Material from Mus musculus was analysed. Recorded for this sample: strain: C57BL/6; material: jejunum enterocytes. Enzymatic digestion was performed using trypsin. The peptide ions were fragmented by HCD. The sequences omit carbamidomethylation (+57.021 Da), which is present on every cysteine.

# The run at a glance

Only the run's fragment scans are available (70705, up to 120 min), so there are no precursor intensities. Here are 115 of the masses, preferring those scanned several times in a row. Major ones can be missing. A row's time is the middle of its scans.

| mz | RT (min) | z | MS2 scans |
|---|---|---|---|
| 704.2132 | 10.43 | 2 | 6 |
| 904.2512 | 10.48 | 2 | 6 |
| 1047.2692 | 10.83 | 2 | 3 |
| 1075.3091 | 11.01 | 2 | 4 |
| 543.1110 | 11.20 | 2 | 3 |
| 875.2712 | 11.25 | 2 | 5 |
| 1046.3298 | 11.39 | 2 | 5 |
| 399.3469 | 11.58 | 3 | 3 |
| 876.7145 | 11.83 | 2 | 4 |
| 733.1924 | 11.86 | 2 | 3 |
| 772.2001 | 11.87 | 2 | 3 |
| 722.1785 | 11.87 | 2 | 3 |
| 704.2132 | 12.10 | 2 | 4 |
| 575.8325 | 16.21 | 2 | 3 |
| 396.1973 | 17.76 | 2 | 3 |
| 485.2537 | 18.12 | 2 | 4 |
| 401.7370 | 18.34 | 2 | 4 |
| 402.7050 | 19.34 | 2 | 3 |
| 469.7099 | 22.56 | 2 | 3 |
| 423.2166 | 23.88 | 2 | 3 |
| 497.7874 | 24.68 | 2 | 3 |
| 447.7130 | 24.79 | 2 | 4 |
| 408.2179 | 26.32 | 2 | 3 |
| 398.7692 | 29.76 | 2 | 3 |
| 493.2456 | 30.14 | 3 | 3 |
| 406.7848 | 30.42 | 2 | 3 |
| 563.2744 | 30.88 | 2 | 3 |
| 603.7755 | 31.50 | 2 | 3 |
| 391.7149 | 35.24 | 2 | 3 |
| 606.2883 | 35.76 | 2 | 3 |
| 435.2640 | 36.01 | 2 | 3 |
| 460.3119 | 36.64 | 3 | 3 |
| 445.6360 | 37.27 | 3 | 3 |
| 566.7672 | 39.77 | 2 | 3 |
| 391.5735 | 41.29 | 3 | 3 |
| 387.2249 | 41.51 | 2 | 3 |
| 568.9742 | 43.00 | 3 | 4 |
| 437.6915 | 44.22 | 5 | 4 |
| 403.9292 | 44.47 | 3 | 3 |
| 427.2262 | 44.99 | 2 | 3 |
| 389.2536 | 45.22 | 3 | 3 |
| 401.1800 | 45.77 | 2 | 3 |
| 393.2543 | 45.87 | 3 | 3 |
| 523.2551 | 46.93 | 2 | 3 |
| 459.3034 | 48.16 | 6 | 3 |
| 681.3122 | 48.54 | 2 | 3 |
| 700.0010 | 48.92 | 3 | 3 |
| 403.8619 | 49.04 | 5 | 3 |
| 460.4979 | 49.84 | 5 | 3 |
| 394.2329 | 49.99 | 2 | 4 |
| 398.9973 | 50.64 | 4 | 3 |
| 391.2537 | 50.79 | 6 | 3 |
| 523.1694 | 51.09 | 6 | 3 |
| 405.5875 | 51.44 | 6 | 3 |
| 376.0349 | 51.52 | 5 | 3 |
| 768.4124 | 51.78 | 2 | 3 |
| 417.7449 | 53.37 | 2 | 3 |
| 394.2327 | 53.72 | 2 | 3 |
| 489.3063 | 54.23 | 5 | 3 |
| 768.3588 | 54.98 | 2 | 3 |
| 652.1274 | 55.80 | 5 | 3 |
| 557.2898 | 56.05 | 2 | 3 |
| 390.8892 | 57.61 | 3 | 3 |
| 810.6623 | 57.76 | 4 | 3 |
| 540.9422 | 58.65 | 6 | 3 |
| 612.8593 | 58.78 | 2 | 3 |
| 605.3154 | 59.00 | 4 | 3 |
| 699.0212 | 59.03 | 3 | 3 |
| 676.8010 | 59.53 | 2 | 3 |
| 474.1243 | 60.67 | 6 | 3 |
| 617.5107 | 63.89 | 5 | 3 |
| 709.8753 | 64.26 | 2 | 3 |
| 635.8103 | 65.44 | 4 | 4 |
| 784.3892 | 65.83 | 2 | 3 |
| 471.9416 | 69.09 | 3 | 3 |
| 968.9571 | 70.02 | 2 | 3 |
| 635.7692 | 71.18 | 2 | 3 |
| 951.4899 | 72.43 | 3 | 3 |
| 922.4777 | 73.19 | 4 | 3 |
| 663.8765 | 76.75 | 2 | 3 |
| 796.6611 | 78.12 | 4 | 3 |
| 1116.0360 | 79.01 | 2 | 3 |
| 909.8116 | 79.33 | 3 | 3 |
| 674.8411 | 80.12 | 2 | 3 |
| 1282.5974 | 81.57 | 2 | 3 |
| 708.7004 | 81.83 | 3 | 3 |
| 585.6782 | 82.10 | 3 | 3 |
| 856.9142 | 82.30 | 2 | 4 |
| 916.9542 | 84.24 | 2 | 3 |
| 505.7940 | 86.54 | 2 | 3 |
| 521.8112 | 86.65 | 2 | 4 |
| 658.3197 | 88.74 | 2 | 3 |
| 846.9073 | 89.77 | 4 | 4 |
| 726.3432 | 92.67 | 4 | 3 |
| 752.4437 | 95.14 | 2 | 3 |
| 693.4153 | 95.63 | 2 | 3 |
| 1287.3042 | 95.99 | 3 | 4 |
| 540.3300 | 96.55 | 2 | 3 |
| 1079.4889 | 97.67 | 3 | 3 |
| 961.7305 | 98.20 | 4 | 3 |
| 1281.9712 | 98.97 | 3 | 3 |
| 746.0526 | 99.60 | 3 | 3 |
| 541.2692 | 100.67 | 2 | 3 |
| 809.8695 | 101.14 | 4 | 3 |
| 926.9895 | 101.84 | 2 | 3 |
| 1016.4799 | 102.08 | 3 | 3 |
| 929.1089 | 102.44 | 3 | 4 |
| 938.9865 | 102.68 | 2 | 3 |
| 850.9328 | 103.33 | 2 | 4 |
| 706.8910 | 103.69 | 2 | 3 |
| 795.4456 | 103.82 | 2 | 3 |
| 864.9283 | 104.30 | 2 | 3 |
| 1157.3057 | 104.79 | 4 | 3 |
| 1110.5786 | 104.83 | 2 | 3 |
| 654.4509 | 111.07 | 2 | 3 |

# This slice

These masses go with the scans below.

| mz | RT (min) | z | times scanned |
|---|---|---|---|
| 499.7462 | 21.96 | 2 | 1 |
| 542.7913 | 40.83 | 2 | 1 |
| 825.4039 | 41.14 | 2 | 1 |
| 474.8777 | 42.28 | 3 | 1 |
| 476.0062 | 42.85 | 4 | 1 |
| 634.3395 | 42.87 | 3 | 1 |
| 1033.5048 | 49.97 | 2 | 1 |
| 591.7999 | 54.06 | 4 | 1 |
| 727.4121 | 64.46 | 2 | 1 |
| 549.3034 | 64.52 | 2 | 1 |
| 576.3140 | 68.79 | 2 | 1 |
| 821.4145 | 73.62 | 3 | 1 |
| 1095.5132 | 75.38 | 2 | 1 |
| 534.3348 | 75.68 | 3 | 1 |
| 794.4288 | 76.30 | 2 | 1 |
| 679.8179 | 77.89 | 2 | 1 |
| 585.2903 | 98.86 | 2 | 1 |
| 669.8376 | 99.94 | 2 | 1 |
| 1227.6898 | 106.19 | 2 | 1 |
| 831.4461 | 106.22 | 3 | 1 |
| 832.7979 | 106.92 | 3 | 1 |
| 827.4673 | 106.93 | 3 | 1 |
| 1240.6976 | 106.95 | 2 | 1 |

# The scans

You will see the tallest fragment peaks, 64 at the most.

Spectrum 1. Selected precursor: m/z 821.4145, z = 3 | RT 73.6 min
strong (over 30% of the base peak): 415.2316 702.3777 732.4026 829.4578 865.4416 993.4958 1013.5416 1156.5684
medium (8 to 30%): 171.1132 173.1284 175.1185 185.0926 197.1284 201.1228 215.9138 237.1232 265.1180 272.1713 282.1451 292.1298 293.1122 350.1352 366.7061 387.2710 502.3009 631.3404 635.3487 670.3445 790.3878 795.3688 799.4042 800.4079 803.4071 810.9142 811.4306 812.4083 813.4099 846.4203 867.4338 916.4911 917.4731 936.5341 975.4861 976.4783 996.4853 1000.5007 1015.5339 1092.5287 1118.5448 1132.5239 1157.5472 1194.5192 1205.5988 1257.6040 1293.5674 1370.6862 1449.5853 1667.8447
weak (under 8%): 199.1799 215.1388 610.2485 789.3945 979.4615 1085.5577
Peptide candidates:
1. YEGLM(ox)GKPSILTYQYAEDVIR | confident
Annotated peaks:
  175.1185 y1
  265.1180 a2
  293.1122 b2
  350.1352 b3
  387.2710 y3
  502.3009 y4
  610.2485 b5
  631.3404 y5
  702.3777 y6
  790.3878 b14-H2O++
  795.3688 b7
  799.4042 b14++
  865.4416 y7
  975.4861 y8-H2O
  976.4783 y8-NH3
  979.4615 b9
  993.4958 y8
  1000.5007 y17++
  1085.5577 y19++
  1092.5287 b10
  1156.5684 y9
  1257.6040 y10
  1370.6862 y11
  1667.8447 y14

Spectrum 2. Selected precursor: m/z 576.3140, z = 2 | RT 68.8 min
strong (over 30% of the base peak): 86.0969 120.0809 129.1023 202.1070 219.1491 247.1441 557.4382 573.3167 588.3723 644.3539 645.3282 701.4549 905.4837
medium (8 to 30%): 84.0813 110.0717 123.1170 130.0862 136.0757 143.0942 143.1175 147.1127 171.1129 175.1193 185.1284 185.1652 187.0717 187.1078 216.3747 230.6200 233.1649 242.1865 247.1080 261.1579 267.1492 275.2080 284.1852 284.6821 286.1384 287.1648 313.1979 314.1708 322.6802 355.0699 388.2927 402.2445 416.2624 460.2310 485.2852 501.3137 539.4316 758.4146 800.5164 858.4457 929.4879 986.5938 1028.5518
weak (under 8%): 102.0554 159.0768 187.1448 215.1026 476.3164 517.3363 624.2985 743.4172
Peptide candidates:
1. VFFINDQLR | confident
Annotated peaks:
  86.0969 Imm-L/I
  120.0809 Imm-F
  175.1193 y1
  219.1491 a2
  247.1441 b2
  416.2624 y3
  645.3282 y5
  758.4146 y6
  905.4837 y7

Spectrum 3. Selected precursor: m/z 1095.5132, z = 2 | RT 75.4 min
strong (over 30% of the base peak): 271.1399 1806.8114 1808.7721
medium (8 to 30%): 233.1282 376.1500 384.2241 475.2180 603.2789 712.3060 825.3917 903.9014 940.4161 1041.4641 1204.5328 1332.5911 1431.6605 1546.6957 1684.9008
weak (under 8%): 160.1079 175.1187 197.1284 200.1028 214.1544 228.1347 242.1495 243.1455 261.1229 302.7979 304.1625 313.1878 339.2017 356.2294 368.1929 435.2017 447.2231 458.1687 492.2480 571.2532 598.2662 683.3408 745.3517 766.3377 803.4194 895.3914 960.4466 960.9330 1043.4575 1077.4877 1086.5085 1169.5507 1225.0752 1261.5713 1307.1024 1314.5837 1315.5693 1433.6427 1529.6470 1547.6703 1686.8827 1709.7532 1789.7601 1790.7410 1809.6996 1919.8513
Peptide candidates:
1. AAQIPYDVQYTDINYMER | confident
Annotated peaks:
  175.1187 y1
  200.1028 int. AQ
  214.1544 int. QI-CO
  228.1347 int. VQ
  233.1282 int. PY-CO
  242.1495 int. QI
  243.1455 a3
  261.1229 int. PY
  271.1399 b3
  304.1625 y2
  313.1878 int. AQI
  339.2017 int. QIP
  356.2294 a4
  376.1500 int. PYD
  384.2241 b4
  435.2017 y3
  475.2180 int. PYDV
  492.2480 int. VQYT
  598.2662 y4
  603.2789 int. PYDVQ
  712.3060 y5
  766.3377 int. PYDVQY
  825.3917 y6
  895.3914 y14-NH3++
  903.9014 y14++
  940.4161 y7
  960.4466 y15++
  1041.4641 y8
  1086.5085 parent-H2O++
  1204.5328 y9
  1314.5837 y10-H2O
  1315.5693 y10-NH3
  1332.5911 y10
  1431.6605 y11
  1529.6470 y12-NH3
  1546.6957 y12
  1709.7532 y13
  1789.7601 y14-NH3
  1806.8114 y14

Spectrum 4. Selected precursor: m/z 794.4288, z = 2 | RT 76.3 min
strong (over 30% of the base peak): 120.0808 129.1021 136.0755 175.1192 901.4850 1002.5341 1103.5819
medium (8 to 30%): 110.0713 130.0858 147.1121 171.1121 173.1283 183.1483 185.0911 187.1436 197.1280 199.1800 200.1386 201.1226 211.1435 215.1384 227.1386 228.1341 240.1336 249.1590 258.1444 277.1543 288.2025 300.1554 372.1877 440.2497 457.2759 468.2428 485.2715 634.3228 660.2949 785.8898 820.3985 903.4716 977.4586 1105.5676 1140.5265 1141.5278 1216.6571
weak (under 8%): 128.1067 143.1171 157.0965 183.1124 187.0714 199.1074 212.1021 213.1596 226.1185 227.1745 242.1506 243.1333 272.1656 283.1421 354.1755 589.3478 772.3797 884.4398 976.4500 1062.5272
Peptide candidates:
1. GSLNITTPGIQIW(diox)R | probable
Annotated peaks:
  175.1192 y1
  240.1336 b3-H2O
  258.1444 b3
  300.1554 int. TTP
  354.1755 b4-H2O
  372.1877 b4
  457.2759 a5
  468.2428 b5-NH3
  485.2715 b5
  634.3228 y4
  901.4850 y7
  1002.5341 y8
  1103.5819 y9
  1216.6571 y10

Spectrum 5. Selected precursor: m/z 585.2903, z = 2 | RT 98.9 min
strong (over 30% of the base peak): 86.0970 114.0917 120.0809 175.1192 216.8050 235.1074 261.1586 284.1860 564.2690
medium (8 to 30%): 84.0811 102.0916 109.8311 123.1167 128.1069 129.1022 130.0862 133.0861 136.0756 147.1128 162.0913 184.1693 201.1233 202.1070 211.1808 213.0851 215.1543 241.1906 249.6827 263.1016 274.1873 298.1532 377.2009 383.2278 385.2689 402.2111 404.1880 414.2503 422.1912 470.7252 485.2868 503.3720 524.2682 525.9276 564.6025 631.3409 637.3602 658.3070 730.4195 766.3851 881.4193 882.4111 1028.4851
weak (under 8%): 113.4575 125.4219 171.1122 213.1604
Peptide candidates: no confident match

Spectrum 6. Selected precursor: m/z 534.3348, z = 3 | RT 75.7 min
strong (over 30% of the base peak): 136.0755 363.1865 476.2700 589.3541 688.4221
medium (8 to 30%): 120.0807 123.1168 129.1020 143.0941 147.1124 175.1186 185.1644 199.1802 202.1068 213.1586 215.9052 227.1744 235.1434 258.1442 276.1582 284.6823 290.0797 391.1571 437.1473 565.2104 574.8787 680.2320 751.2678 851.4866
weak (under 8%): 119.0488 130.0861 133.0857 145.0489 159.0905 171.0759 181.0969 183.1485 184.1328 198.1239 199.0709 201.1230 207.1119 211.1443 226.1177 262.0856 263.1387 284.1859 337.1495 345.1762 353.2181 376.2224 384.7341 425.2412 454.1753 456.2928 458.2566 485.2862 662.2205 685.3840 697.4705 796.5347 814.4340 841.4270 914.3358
Peptide candidates:
1. (+26)-QAQVPLAAVIKPLAR | unlikely
Annotated peaks:
  175.1186 y1
  198.1239 a2
  226.1177 b2
  284.1859 y5-NH3++
  337.1495 b3-NH3
  456.2928 y4
  574.8787 y11++
  697.4705 y6
  796.5347 y7

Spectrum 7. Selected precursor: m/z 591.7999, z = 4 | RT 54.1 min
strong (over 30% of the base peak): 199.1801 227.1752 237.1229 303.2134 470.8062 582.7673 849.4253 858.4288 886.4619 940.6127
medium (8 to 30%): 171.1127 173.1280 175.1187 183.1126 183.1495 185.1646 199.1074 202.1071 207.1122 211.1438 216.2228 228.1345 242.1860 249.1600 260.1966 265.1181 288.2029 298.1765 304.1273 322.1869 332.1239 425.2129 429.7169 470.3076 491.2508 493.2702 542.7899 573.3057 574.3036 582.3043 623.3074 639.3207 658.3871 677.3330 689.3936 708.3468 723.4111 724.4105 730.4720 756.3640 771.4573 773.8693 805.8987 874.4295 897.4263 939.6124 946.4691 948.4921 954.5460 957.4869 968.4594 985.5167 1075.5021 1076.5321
Peptide candidates:
1. TYLAPAHVGSGAYGAVCSAIDKR | confident
Annotated peaks:
  175.1187 y1
  228.1345 int. GAV
  237.1229 a2
  265.1181 b2
  303.2134 y2
  425.2129 y7++
  639.3207 y19+++
  689.3936 y6
  756.3640 y15++
  805.8987 y16++
  849.4253 y7
  874.4295 y17++
  948.4921 y8

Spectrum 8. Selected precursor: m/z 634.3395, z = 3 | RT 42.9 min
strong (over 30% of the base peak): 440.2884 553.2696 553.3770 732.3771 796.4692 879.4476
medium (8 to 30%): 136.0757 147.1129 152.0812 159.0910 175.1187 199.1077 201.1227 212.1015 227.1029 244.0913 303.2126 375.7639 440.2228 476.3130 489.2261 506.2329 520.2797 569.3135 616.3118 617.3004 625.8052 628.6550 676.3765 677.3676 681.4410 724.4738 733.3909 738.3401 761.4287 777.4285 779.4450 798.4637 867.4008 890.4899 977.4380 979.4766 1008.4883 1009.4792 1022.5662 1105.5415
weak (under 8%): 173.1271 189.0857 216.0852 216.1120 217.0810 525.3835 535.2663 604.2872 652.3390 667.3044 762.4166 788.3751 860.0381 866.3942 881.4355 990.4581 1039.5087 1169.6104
Peptide candidates:
1. RVALLQDPEFYEHRK | confident
Annotated peaks:
  136.0757 Imm-Y
  147.1129 y1
  199.1077 int. PE-CO
  227.1029 int. PE
  244.0913 int. QD
  303.2126 y2
  440.2228 y6++
  525.3835 a5
  553.2696 y8++
  553.3770 b5
  569.3135 y4
  628.6550 parent-NH3+++
  681.4410 b6
  732.3771 y5
  779.4450 b7-NH3
  796.4692 b7
  879.4476 y6
  1008.4883 y7
  1022.5662 b9
  1105.5415 y8
  1169.6104 b10

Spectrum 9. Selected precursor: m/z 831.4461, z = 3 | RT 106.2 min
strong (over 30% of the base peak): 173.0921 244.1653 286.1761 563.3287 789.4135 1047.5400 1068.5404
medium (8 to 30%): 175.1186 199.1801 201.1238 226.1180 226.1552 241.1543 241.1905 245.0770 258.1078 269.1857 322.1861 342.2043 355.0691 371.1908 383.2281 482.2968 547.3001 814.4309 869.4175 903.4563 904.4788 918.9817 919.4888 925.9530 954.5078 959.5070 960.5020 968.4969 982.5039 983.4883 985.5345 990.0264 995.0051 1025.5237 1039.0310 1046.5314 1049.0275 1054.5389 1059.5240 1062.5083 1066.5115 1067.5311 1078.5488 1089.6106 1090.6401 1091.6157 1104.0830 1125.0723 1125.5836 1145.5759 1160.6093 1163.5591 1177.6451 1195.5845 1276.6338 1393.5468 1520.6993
Peptide candidates:
1. TALLDAAGVASLLTTAEAVVTEIPK and a potassium ion in place of a proton (+37.956 Da), position not fixed by the fragments | possible
Annotated peaks:
  173.0921 b2
  226.1552 y2-H2O
  244.1653 y2
  258.1078 int. DAA
  286.1761 b3
  342.2043 int. LLD
  371.1908 int. LDAA
  918.9817 y18++
  919.4888 y18++ iso1
  954.5078 y19++
  990.0264 y20++
  1039.0310 y21-NH3++
  1047.5400 y21++
  1104.0830 y22++

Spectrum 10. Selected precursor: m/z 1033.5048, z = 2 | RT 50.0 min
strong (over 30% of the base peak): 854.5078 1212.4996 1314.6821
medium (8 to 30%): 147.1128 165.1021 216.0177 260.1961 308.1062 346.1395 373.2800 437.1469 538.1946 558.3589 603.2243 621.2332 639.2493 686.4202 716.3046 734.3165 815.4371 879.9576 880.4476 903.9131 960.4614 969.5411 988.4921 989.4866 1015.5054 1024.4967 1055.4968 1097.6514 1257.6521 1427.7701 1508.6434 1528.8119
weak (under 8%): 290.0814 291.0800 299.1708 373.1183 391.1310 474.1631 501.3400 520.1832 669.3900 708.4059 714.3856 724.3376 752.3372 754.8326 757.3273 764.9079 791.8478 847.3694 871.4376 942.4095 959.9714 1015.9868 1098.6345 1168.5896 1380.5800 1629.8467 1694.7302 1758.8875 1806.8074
Peptide candidates:
1. FCETTIGCKDPAQGQLLK | confident
Annotated peaks:
  147.1128 y1
  260.1961 y2
  290.0814 int. CE
  299.1708 int. GQL
  308.1062 b2
  373.1183 int. CET-H2O
  373.2800 y3
  391.1310 int. CET
  437.1469 b3
  501.3400 y4
  520.1832 b4-H2O
  538.1946 b4
  558.3589 y5
  621.2332 b5-H2O
  639.2493 b5
  669.3900 y6-NH3
  686.4202 y6
  714.3856 y13++
  724.3376 a6
  734.3165 b6-H2O
  752.3372 b6
  754.8326 b13++
  764.9079 y14++
  815.4371 y15++
  847.3694 b15++
  854.5078 y8
  871.4376 y16-NH3++
  879.9576 y16++
  903.9131 b16++
  959.9714 y17++
  960.4614 b17++
  969.5411 y9
  1024.4967 parent-H2O++
  1212.4996 b10
  1257.6521 y11
  1314.6821 y12
  1380.5800 b12
  1427.7701 y13
  1508.6434 b13
  1528.8119 y14
  1629.8467 y15
  1758.8875 y16
  1806.8074 b16

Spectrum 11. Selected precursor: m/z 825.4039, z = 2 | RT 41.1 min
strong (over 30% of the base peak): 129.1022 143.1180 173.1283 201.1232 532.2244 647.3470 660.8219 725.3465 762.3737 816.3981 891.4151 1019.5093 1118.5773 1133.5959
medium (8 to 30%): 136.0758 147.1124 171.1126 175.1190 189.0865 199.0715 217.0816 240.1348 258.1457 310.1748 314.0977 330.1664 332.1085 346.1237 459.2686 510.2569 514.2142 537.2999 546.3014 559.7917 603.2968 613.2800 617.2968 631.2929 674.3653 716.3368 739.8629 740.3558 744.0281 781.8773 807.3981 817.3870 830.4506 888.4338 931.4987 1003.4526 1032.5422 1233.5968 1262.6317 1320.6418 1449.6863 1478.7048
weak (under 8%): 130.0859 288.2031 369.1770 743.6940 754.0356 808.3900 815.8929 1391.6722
Peptide candidates:
1. SLESDVKEDTSGNLR | confident
Annotated peaks:
  173.1283 a2
  175.1190 y1
  189.0865 int. TS
  199.0715 int. ES-H2O
  201.1232 b2
  217.0816 int. ES
  240.1348 int. KE-H2O
  258.1457 int. KE
  288.2031 y2
  314.0977 int. ESD-H2O
  330.1664 b3
  332.1085 int. ESD
  346.1237 int. EDT
  459.2686 y4
  510.2569 y9++
  514.2142 b5-H2O
  532.2244 b5
  546.3014 y5
  559.7917 y10++
  603.2968 a6
  613.2800 b6-H2O
  617.2968 y11++
  631.2929 b6
  647.3470 y6
  660.8219 y12++
  716.3368 y13-H2O++
  725.3465 y13++
  762.3737 y7
  781.8773 y14++
  816.3981 parent-H2O++
  888.4338 b8
  891.4151 y8
  1003.4526 b9
  1019.5093 y9
  1118.5773 y10
  1233.5968 y11
  1320.6418 y12
  1449.6863 y13

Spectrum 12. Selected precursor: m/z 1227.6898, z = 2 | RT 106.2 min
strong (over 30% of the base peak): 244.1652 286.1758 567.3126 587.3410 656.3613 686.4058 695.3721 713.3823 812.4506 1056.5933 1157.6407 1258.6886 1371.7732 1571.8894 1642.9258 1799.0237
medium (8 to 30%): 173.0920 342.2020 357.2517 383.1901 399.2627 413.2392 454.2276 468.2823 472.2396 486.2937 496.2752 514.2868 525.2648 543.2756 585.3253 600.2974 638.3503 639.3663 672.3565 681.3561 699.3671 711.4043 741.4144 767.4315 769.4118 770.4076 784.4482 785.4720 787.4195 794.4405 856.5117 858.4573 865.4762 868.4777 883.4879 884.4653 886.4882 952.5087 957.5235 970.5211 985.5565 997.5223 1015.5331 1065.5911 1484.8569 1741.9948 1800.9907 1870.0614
Peptide candidates:
1. TALLDAAGVASLLTTAEAVVTEIPK | confident
Annotated peaks:
  173.0920 b2
  244.1652 y2
  286.1758 b3
  342.2020 int. LLD
  357.2517 y3
  399.2627 b4
  413.2392 int. ALLD
  468.2823 y4-H2O
  486.2937 y4
  496.2752 b5-H2O
  514.2868 b5
  567.3126 b6-H2O
  585.3253 b6
  587.3410 y5
  638.3503 b7-H2O
  656.3613 b7
  686.4058 y6
  695.3721 b8-H2O
  713.3823 b8
  785.4720 y7
  794.4405 b9-H2O
  812.4506 b9
  856.5117 y8
  865.4762 b10-H2O
  883.4879 b10
  952.5087 b11-H2O
  970.5211 b11
  985.5565 y9
  1056.5933 y10
  1065.5911 b12-H2O
  1157.6407 y11
  1258.6886 y12
  1371.7732 y13
  1484.8569 y14
  1571.8894 y15
  1642.9258 y16
  1741.9948 y17
  1799.0237 y18
  1870.0614 y19

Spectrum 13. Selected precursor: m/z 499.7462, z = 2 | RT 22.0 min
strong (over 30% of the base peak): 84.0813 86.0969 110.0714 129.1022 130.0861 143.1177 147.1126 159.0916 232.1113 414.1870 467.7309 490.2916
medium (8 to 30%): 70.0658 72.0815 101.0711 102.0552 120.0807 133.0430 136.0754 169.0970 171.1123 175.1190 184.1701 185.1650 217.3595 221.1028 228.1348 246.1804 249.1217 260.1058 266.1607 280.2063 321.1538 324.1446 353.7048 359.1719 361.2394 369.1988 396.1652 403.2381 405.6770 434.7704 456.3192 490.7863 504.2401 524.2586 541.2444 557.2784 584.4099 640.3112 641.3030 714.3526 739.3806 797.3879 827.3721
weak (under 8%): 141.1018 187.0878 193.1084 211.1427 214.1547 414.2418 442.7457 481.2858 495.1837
Peptide candidates:
1. CVVVGN(deam)GHR | likely
Annotated peaks:
  72.0815 Imm-V
  110.0714 Imm-H
  133.0430 a1
  175.1190 y1
  232.1113 a2
  260.1058 b2
  359.1719 b3
  369.1988 y3
  541.2444 y5
  640.3112 y6
  739.3806 y7

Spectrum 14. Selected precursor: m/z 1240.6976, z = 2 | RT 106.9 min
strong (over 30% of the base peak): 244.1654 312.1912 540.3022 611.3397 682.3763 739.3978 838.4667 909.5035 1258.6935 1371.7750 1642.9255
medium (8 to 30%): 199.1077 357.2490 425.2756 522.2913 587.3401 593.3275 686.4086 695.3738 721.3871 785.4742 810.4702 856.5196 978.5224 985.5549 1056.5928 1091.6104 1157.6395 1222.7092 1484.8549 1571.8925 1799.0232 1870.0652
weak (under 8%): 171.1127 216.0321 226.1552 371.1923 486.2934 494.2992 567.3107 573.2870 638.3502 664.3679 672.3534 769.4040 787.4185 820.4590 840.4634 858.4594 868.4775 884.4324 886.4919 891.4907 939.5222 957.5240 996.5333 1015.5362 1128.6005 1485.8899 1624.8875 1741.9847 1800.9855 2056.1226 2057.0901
Against scan 12, this peptide measures about 26.02 Da heavier. Shared peaks include that scan's y12, y13, y14, y15, y16, y17, y18 and y19. Shifted by that mass: scan 12's b2 to 199.1077, b3 to 312.1912, b4 to 425.2756, b5 to 540.3022, b6 to 611.3397.
Peptide candidates:
1. (+26)-TALLDAAGVASLLTTAEAVVTEIPK | probable
Annotated peaks:
  171.1127 a2
  199.1077 b2
  226.1552 y2-H2O
  244.1654 y2
  312.1912 b3
  357.2490 y3
  371.1923 int. LDAA
  425.2756 b4
  486.2934 y4
  522.2913 b5-H2O
  540.3022 b5
  587.3401 y5
  593.3275 b6-H2O
  611.3397 b6
  664.3679 b7-H2O
  682.3763 b7
  686.4086 y6
  721.3871 b8-H2O
  739.3978 b8
  785.4742 y7
  810.4702 a9
  820.4590 b9-H2O
  838.4667 b9
  856.5196 y8
  891.4907 b10-H2O
  909.5035 b10
  978.5224 b11-H2O
  985.5549 y9
  996.5333 b11
  1056.5928 y10
  1091.6104 b12-H2O
  1157.6395 y11
  1222.7092 b13
  1258.6935 y12
  1371.7750 y13
  1484.8549 y14
  1571.8925 y15
  1624.8875 b17
  1642.9255 y16
  1741.9847 y17
  1799.0232 y18
  1870.0652 y19
  2056.1226 y21

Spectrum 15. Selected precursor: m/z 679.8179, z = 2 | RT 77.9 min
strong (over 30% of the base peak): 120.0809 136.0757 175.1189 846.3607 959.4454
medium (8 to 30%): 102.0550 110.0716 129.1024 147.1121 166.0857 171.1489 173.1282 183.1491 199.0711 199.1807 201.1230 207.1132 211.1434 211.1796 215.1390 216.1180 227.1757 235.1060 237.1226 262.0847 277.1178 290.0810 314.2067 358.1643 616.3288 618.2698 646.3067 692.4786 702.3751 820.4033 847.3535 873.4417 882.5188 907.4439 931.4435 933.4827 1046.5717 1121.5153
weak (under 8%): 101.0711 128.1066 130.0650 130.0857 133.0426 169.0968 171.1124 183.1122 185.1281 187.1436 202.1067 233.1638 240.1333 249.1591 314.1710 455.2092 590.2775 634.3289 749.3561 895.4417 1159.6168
Peptide candidates:
1. M(ox)IHGYPMIYAF | possible
2. MIH(ox)GYPMIYAF | unlikely
Annotated peaks under the best match:
  110.0716 Imm-H
  120.0809 Imm-F
  136.0757 Imm-Y
  166.0857 y1
  237.1226 y2
  358.1643 b6++
  455.2092 b4
  590.2775 a5
  618.2698 b5
  846.3607 b7
  895.4417 b8-CH4SO
  959.4454 b8

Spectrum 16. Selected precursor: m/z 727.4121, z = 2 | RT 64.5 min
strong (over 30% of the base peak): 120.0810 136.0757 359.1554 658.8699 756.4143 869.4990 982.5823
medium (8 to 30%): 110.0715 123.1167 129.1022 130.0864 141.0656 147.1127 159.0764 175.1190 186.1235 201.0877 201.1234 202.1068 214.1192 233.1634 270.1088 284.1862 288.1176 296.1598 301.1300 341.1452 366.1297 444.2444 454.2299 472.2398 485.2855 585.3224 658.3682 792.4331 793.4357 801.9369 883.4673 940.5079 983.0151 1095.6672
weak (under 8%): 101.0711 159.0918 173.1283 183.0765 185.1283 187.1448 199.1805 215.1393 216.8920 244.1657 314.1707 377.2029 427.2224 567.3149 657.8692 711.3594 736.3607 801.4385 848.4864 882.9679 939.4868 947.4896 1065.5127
Peptide candidates:
1. GTEAIIIPYALHR | confident
Annotated peaks:
  110.0715 Imm-H
  136.0757 Imm-Y
  141.0656 b2-H2O
  159.0764 b2
  175.1190 y1
  183.0765 int. EA-H2O
  185.1283 int. AI
  201.0877 int. EA
  270.1088 b3-H2O
  288.1176 b3
  296.1598 int. EAI-H2O
  314.1707 int. EAI
  341.1452 b4-H2O
  359.1554 b4
  444.2444 a5
  454.2299 b5-H2O
  472.2398 b5
  567.3149 b6-H2O
  585.3224 b6
  756.4143 y6
  869.4990 y7
  940.5079 b9-H2O
  982.5823 y8
  1095.6672 y9

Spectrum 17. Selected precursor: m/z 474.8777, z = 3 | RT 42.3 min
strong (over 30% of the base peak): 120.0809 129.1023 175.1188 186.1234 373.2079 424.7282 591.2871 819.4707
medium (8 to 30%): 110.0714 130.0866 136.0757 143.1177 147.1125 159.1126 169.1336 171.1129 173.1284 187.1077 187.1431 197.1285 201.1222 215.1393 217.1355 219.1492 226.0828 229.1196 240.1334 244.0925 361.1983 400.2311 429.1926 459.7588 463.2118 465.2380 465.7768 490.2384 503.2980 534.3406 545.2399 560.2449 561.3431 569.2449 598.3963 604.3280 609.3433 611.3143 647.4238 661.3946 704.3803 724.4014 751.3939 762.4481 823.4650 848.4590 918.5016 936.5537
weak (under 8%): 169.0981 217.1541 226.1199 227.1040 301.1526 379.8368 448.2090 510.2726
Peptide candidates:
1. AVDPDSPAEASGLR with a calcium ion in place of two protons (+37.947 Da) (unlocalised) | possible
Annotated peaks:
  143.1177 a2
  171.1129 b2
  175.1188 y1
  463.2118 y9++
  503.2980 y5
  560.2449 y11-H2O++
  569.2449 y11++

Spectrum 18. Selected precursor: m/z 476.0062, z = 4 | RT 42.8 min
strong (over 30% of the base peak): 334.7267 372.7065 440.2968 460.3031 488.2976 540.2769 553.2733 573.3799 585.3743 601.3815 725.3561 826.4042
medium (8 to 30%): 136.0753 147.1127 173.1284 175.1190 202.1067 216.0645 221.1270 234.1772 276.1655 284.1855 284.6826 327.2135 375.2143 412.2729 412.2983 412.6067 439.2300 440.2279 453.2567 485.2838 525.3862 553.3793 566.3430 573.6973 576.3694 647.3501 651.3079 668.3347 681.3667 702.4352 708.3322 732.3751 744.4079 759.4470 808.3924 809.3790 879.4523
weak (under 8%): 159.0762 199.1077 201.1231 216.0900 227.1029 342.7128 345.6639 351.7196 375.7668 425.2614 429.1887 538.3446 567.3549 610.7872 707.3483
The same neutral mass as scan 8, in a different charge state and at about the same time. The peaks in common include that scan's b5, y1, y5, y6, y6++ and y8++.
Peptide candidates:
1. RVALLQDPEFYEHRK | confident
Annotated peaks:
  136.0753 Imm-Y
  147.1127 y1
  327.2135 b3
  440.2279 y6++
  440.2968 b4
  525.3862 a5
  553.2733 y8++
  553.3793 b5
  610.7872 y9++
  732.3751 y5
  879.4523 y6
Probably co-isolated: RAFIITGQTYTR/3 at m/z 476.27, with y1 175.1190, y2 276.1655, b3 375.2143, y3 439.2300, b4 488.2976, y4 540.2769, b5 601.3815, y5 668.3347, y6 725.3561, b7 759.4470, y7 826.4042

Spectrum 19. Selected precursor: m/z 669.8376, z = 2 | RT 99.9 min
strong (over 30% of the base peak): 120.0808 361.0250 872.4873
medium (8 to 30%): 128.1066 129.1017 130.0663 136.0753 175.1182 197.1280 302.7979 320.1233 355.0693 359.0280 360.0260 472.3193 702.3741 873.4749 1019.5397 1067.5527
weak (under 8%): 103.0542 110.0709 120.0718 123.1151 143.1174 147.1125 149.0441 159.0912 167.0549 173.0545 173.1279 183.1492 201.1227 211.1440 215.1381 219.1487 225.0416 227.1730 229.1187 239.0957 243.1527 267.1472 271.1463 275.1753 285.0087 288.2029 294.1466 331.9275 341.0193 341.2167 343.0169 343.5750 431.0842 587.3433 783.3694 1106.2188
Peptide candidates:
1. DGFFGLDDALLR | confident
Annotated peaks:
  120.0808 Imm-F
  173.0545 b2
  175.1182 y1
  201.1227 int. LD-CO
  227.1730 int. LL
  229.1187 int. LD
  288.2029 y2
  320.1233 b3
  472.3193 y4
  587.3433 y5
  702.3741 y6
  872.4873 y8
  1019.5397 y9

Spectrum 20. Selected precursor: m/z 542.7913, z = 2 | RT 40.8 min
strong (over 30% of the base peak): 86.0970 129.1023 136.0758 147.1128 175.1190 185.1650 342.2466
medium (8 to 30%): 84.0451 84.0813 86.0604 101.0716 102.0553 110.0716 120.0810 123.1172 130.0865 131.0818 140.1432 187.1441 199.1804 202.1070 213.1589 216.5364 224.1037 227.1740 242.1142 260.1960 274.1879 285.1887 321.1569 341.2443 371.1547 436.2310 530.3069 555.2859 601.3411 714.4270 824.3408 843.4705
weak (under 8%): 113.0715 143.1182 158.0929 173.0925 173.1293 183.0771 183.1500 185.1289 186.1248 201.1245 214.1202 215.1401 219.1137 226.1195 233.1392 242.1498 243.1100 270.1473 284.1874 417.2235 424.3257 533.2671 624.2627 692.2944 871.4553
Peptide candidates:
1. (ac)-AQEIALQNR | probable
Annotated peaks:
  84.0451 Imm-E-H2O
  86.0604 a1
  86.0970 Imm-L/I
  101.0716 Imm-Q
  102.0553 Imm-E
  158.0929 y1-NH3
  175.1190 y1
  214.1202 a2
  224.1037 b2-H2O
  242.1142 b2
  371.1547 b3
  417.2235 y3
  530.3069 y4
  555.2859 b5
  601.3411 y5
  714.4270 y6
  843.4705 y7

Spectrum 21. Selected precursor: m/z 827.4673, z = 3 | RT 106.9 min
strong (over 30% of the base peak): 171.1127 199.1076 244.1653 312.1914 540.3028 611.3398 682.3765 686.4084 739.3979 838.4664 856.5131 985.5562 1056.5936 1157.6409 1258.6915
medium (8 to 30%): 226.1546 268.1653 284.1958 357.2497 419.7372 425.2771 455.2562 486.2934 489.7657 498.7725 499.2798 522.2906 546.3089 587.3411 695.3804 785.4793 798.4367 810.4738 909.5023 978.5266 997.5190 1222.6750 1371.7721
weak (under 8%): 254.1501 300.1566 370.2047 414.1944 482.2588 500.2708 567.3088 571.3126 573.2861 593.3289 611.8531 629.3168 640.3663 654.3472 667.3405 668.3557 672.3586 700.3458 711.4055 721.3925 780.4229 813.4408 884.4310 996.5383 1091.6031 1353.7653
The same neutral mass as scan 14, in a different charge state and at about the same time. The peaks in common include scan 14's y6, y7, y8, y9, y10, y11, y12 and y13.
Peptide candidates:
1. (+26)-TALLDAAGVASLLTTAEAVVTEIPK | probable
Annotated peaks:
  171.1127 a2
  199.1076 b2
  226.1546 y2-H2O
  244.1653 y2
  284.1958 a3
  300.1566 int. LDA
  312.1914 b3
  357.2497 y3
  425.2771 b4
  486.2934 y4
  522.2906 b5-H2O
  540.3028 b5
  587.3411 y5
  593.3289 b6-H2O
  611.3398 b6
  682.3765 b7
  686.4084 y6
  711.4055 a8
  721.3925 b8-H2O
  739.3979 b8
  785.4793 y7
  810.4738 a9
  838.4664 b9
  856.5131 y8
  909.5023 b10
  978.5266 b11-H2O
  985.5562 y9
  996.5383 b11
  1056.5936 y10
  1091.6031 b12-H2O
  1157.6409 y11
  1258.6915 y12
  1353.7653 y13-H2O
  1371.7721 y13

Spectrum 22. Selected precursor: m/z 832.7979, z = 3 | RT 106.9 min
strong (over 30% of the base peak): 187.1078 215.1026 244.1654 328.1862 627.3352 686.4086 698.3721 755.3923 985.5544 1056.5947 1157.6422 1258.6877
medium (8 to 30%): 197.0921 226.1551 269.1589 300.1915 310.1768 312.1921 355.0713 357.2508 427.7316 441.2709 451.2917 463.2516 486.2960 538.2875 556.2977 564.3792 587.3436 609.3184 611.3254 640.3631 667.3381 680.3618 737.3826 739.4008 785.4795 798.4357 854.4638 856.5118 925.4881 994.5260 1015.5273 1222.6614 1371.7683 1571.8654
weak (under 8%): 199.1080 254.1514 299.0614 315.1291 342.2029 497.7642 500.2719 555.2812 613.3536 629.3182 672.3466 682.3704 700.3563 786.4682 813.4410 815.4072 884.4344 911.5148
Relative to scan 12, this peptide measures about 42.01 Da heavier. Recurring here: that scan's y6, y7, y8, y9, y10, y11, y12 and y13. Shifted by that mass: that scan's b2 to 215.1026, b3 to 328.1862, b4 to 441.2709, b5 to 556.2977, b6 to 627.3352.
Peptide candidates:
1. (ac)-TALLDAAGVASLLTTAEAVVTEIPK | probable
Annotated peaks:
  187.1078 a2
  197.0921 b2-H2O
  215.1026 b2
  226.1551 y2-H2O
  244.1654 y2
  300.1915 a3
  310.1768 b3-H2O
  315.1291 int. DAAG
  328.1862 b3
  342.2029 int. LLD
  357.2508 y3
  441.2709 b4
  486.2960 y4
  538.2875 b5-H2O
  556.2977 b5
  587.3436 y5
  609.3184 b6-H2O
  627.3352 b6
  680.3618 b7-H2O
  686.4086 y6
  698.3721 b7
  737.3826 b8-H2O
  755.3923 b8
  785.4795 y7
  854.4638 b9
  856.5118 y8
  985.5544 y9
  994.5260 b11-H2O
  1056.5947 y10
  1157.6422 y11
  1258.6877 y12
  1371.7683 y13

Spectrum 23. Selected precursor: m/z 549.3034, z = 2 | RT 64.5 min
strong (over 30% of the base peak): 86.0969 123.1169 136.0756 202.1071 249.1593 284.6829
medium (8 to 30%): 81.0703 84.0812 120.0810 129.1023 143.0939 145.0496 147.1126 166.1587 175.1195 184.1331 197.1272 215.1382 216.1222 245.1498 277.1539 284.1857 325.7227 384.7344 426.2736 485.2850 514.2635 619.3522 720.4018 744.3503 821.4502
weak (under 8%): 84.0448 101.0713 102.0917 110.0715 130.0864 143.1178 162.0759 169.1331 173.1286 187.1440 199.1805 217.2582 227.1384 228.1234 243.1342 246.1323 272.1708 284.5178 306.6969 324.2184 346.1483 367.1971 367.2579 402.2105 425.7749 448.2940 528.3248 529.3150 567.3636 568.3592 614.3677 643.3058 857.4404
Peptide candidates:
1. YLTTSLFPR | confident
Annotated peaks:
  86.0969 Imm-L/I
  120.0810 Imm-F
  136.0756 Imm-Y
  175.1195 y1
  249.1593 a2
  272.1708 y2
  277.1539 b2
  402.2105 y3-NH3
  619.3522 y5
  720.4018 y6
  821.4502 y7
Probably co-isolated: ELLTEFGYK/2 at m/z 550.29, with y1 147.1126, b2 243.1342, y3 367.1971, y4 514.2635, y5 643.3058, y6 744.3503, y7 857.4404

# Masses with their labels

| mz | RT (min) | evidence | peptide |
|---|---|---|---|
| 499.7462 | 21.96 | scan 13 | CVVVGN(deam)GHR (uncertain) |
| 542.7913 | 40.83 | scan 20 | (ac)-AQEIALQNR |
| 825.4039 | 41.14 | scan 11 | SLESDVKEDTSGNLR |
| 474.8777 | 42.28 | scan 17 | AVDPDSPAEASGLR, carrying a calcium ion in place of two protons (+37.947 Da) at an undetermined site (only a guess) |
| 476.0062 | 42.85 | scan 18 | RVALLQDPEFYEHRK |
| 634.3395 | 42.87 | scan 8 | RVALLQDPEFYEHRK |
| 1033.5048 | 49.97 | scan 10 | FCETTIGCKDPAQGQLLK |
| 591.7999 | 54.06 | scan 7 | TYLAPAHVGSGAYGAVCSAIDKR |
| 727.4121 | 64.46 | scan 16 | GTEAIIIPYALHR |
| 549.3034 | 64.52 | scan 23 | YLTTSLFPR |
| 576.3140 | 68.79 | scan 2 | VFFINDQLR |
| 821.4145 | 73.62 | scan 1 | YEGLM(ox)GKPSILTYQYAEDVIR |
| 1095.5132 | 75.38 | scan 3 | AAQIPYDVQYTDINYMER |
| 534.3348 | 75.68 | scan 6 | (+26)-QAQVPLAAVIKPLAR (only a guess) |
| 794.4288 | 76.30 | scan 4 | GSLNITTPGIQIW(diox)R |
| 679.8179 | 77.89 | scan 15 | M(ox)IHGYPMIYAF (site uncertain) |
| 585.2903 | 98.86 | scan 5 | not assigned |
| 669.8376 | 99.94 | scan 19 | DGFFGLDDALLR |
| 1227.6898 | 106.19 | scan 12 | TALLDAAGVASLLTTAEAVVTEIPK |
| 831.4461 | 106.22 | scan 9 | TALLDAAGVASLLTTAEAVVTEIPK with a potassium ion in place of a proton (+37.956 Da) (unlocalised) (only a guess) |
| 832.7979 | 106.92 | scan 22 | (ac)-TALLDAAGVASLLTTAEAVVTEIPK |
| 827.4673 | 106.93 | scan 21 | (+26)-TALLDAAGVASLLTTAEAVVTEIPK |
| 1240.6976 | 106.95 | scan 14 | (+26)-TALLDAAGVASLLTTAEAVVTEIPK |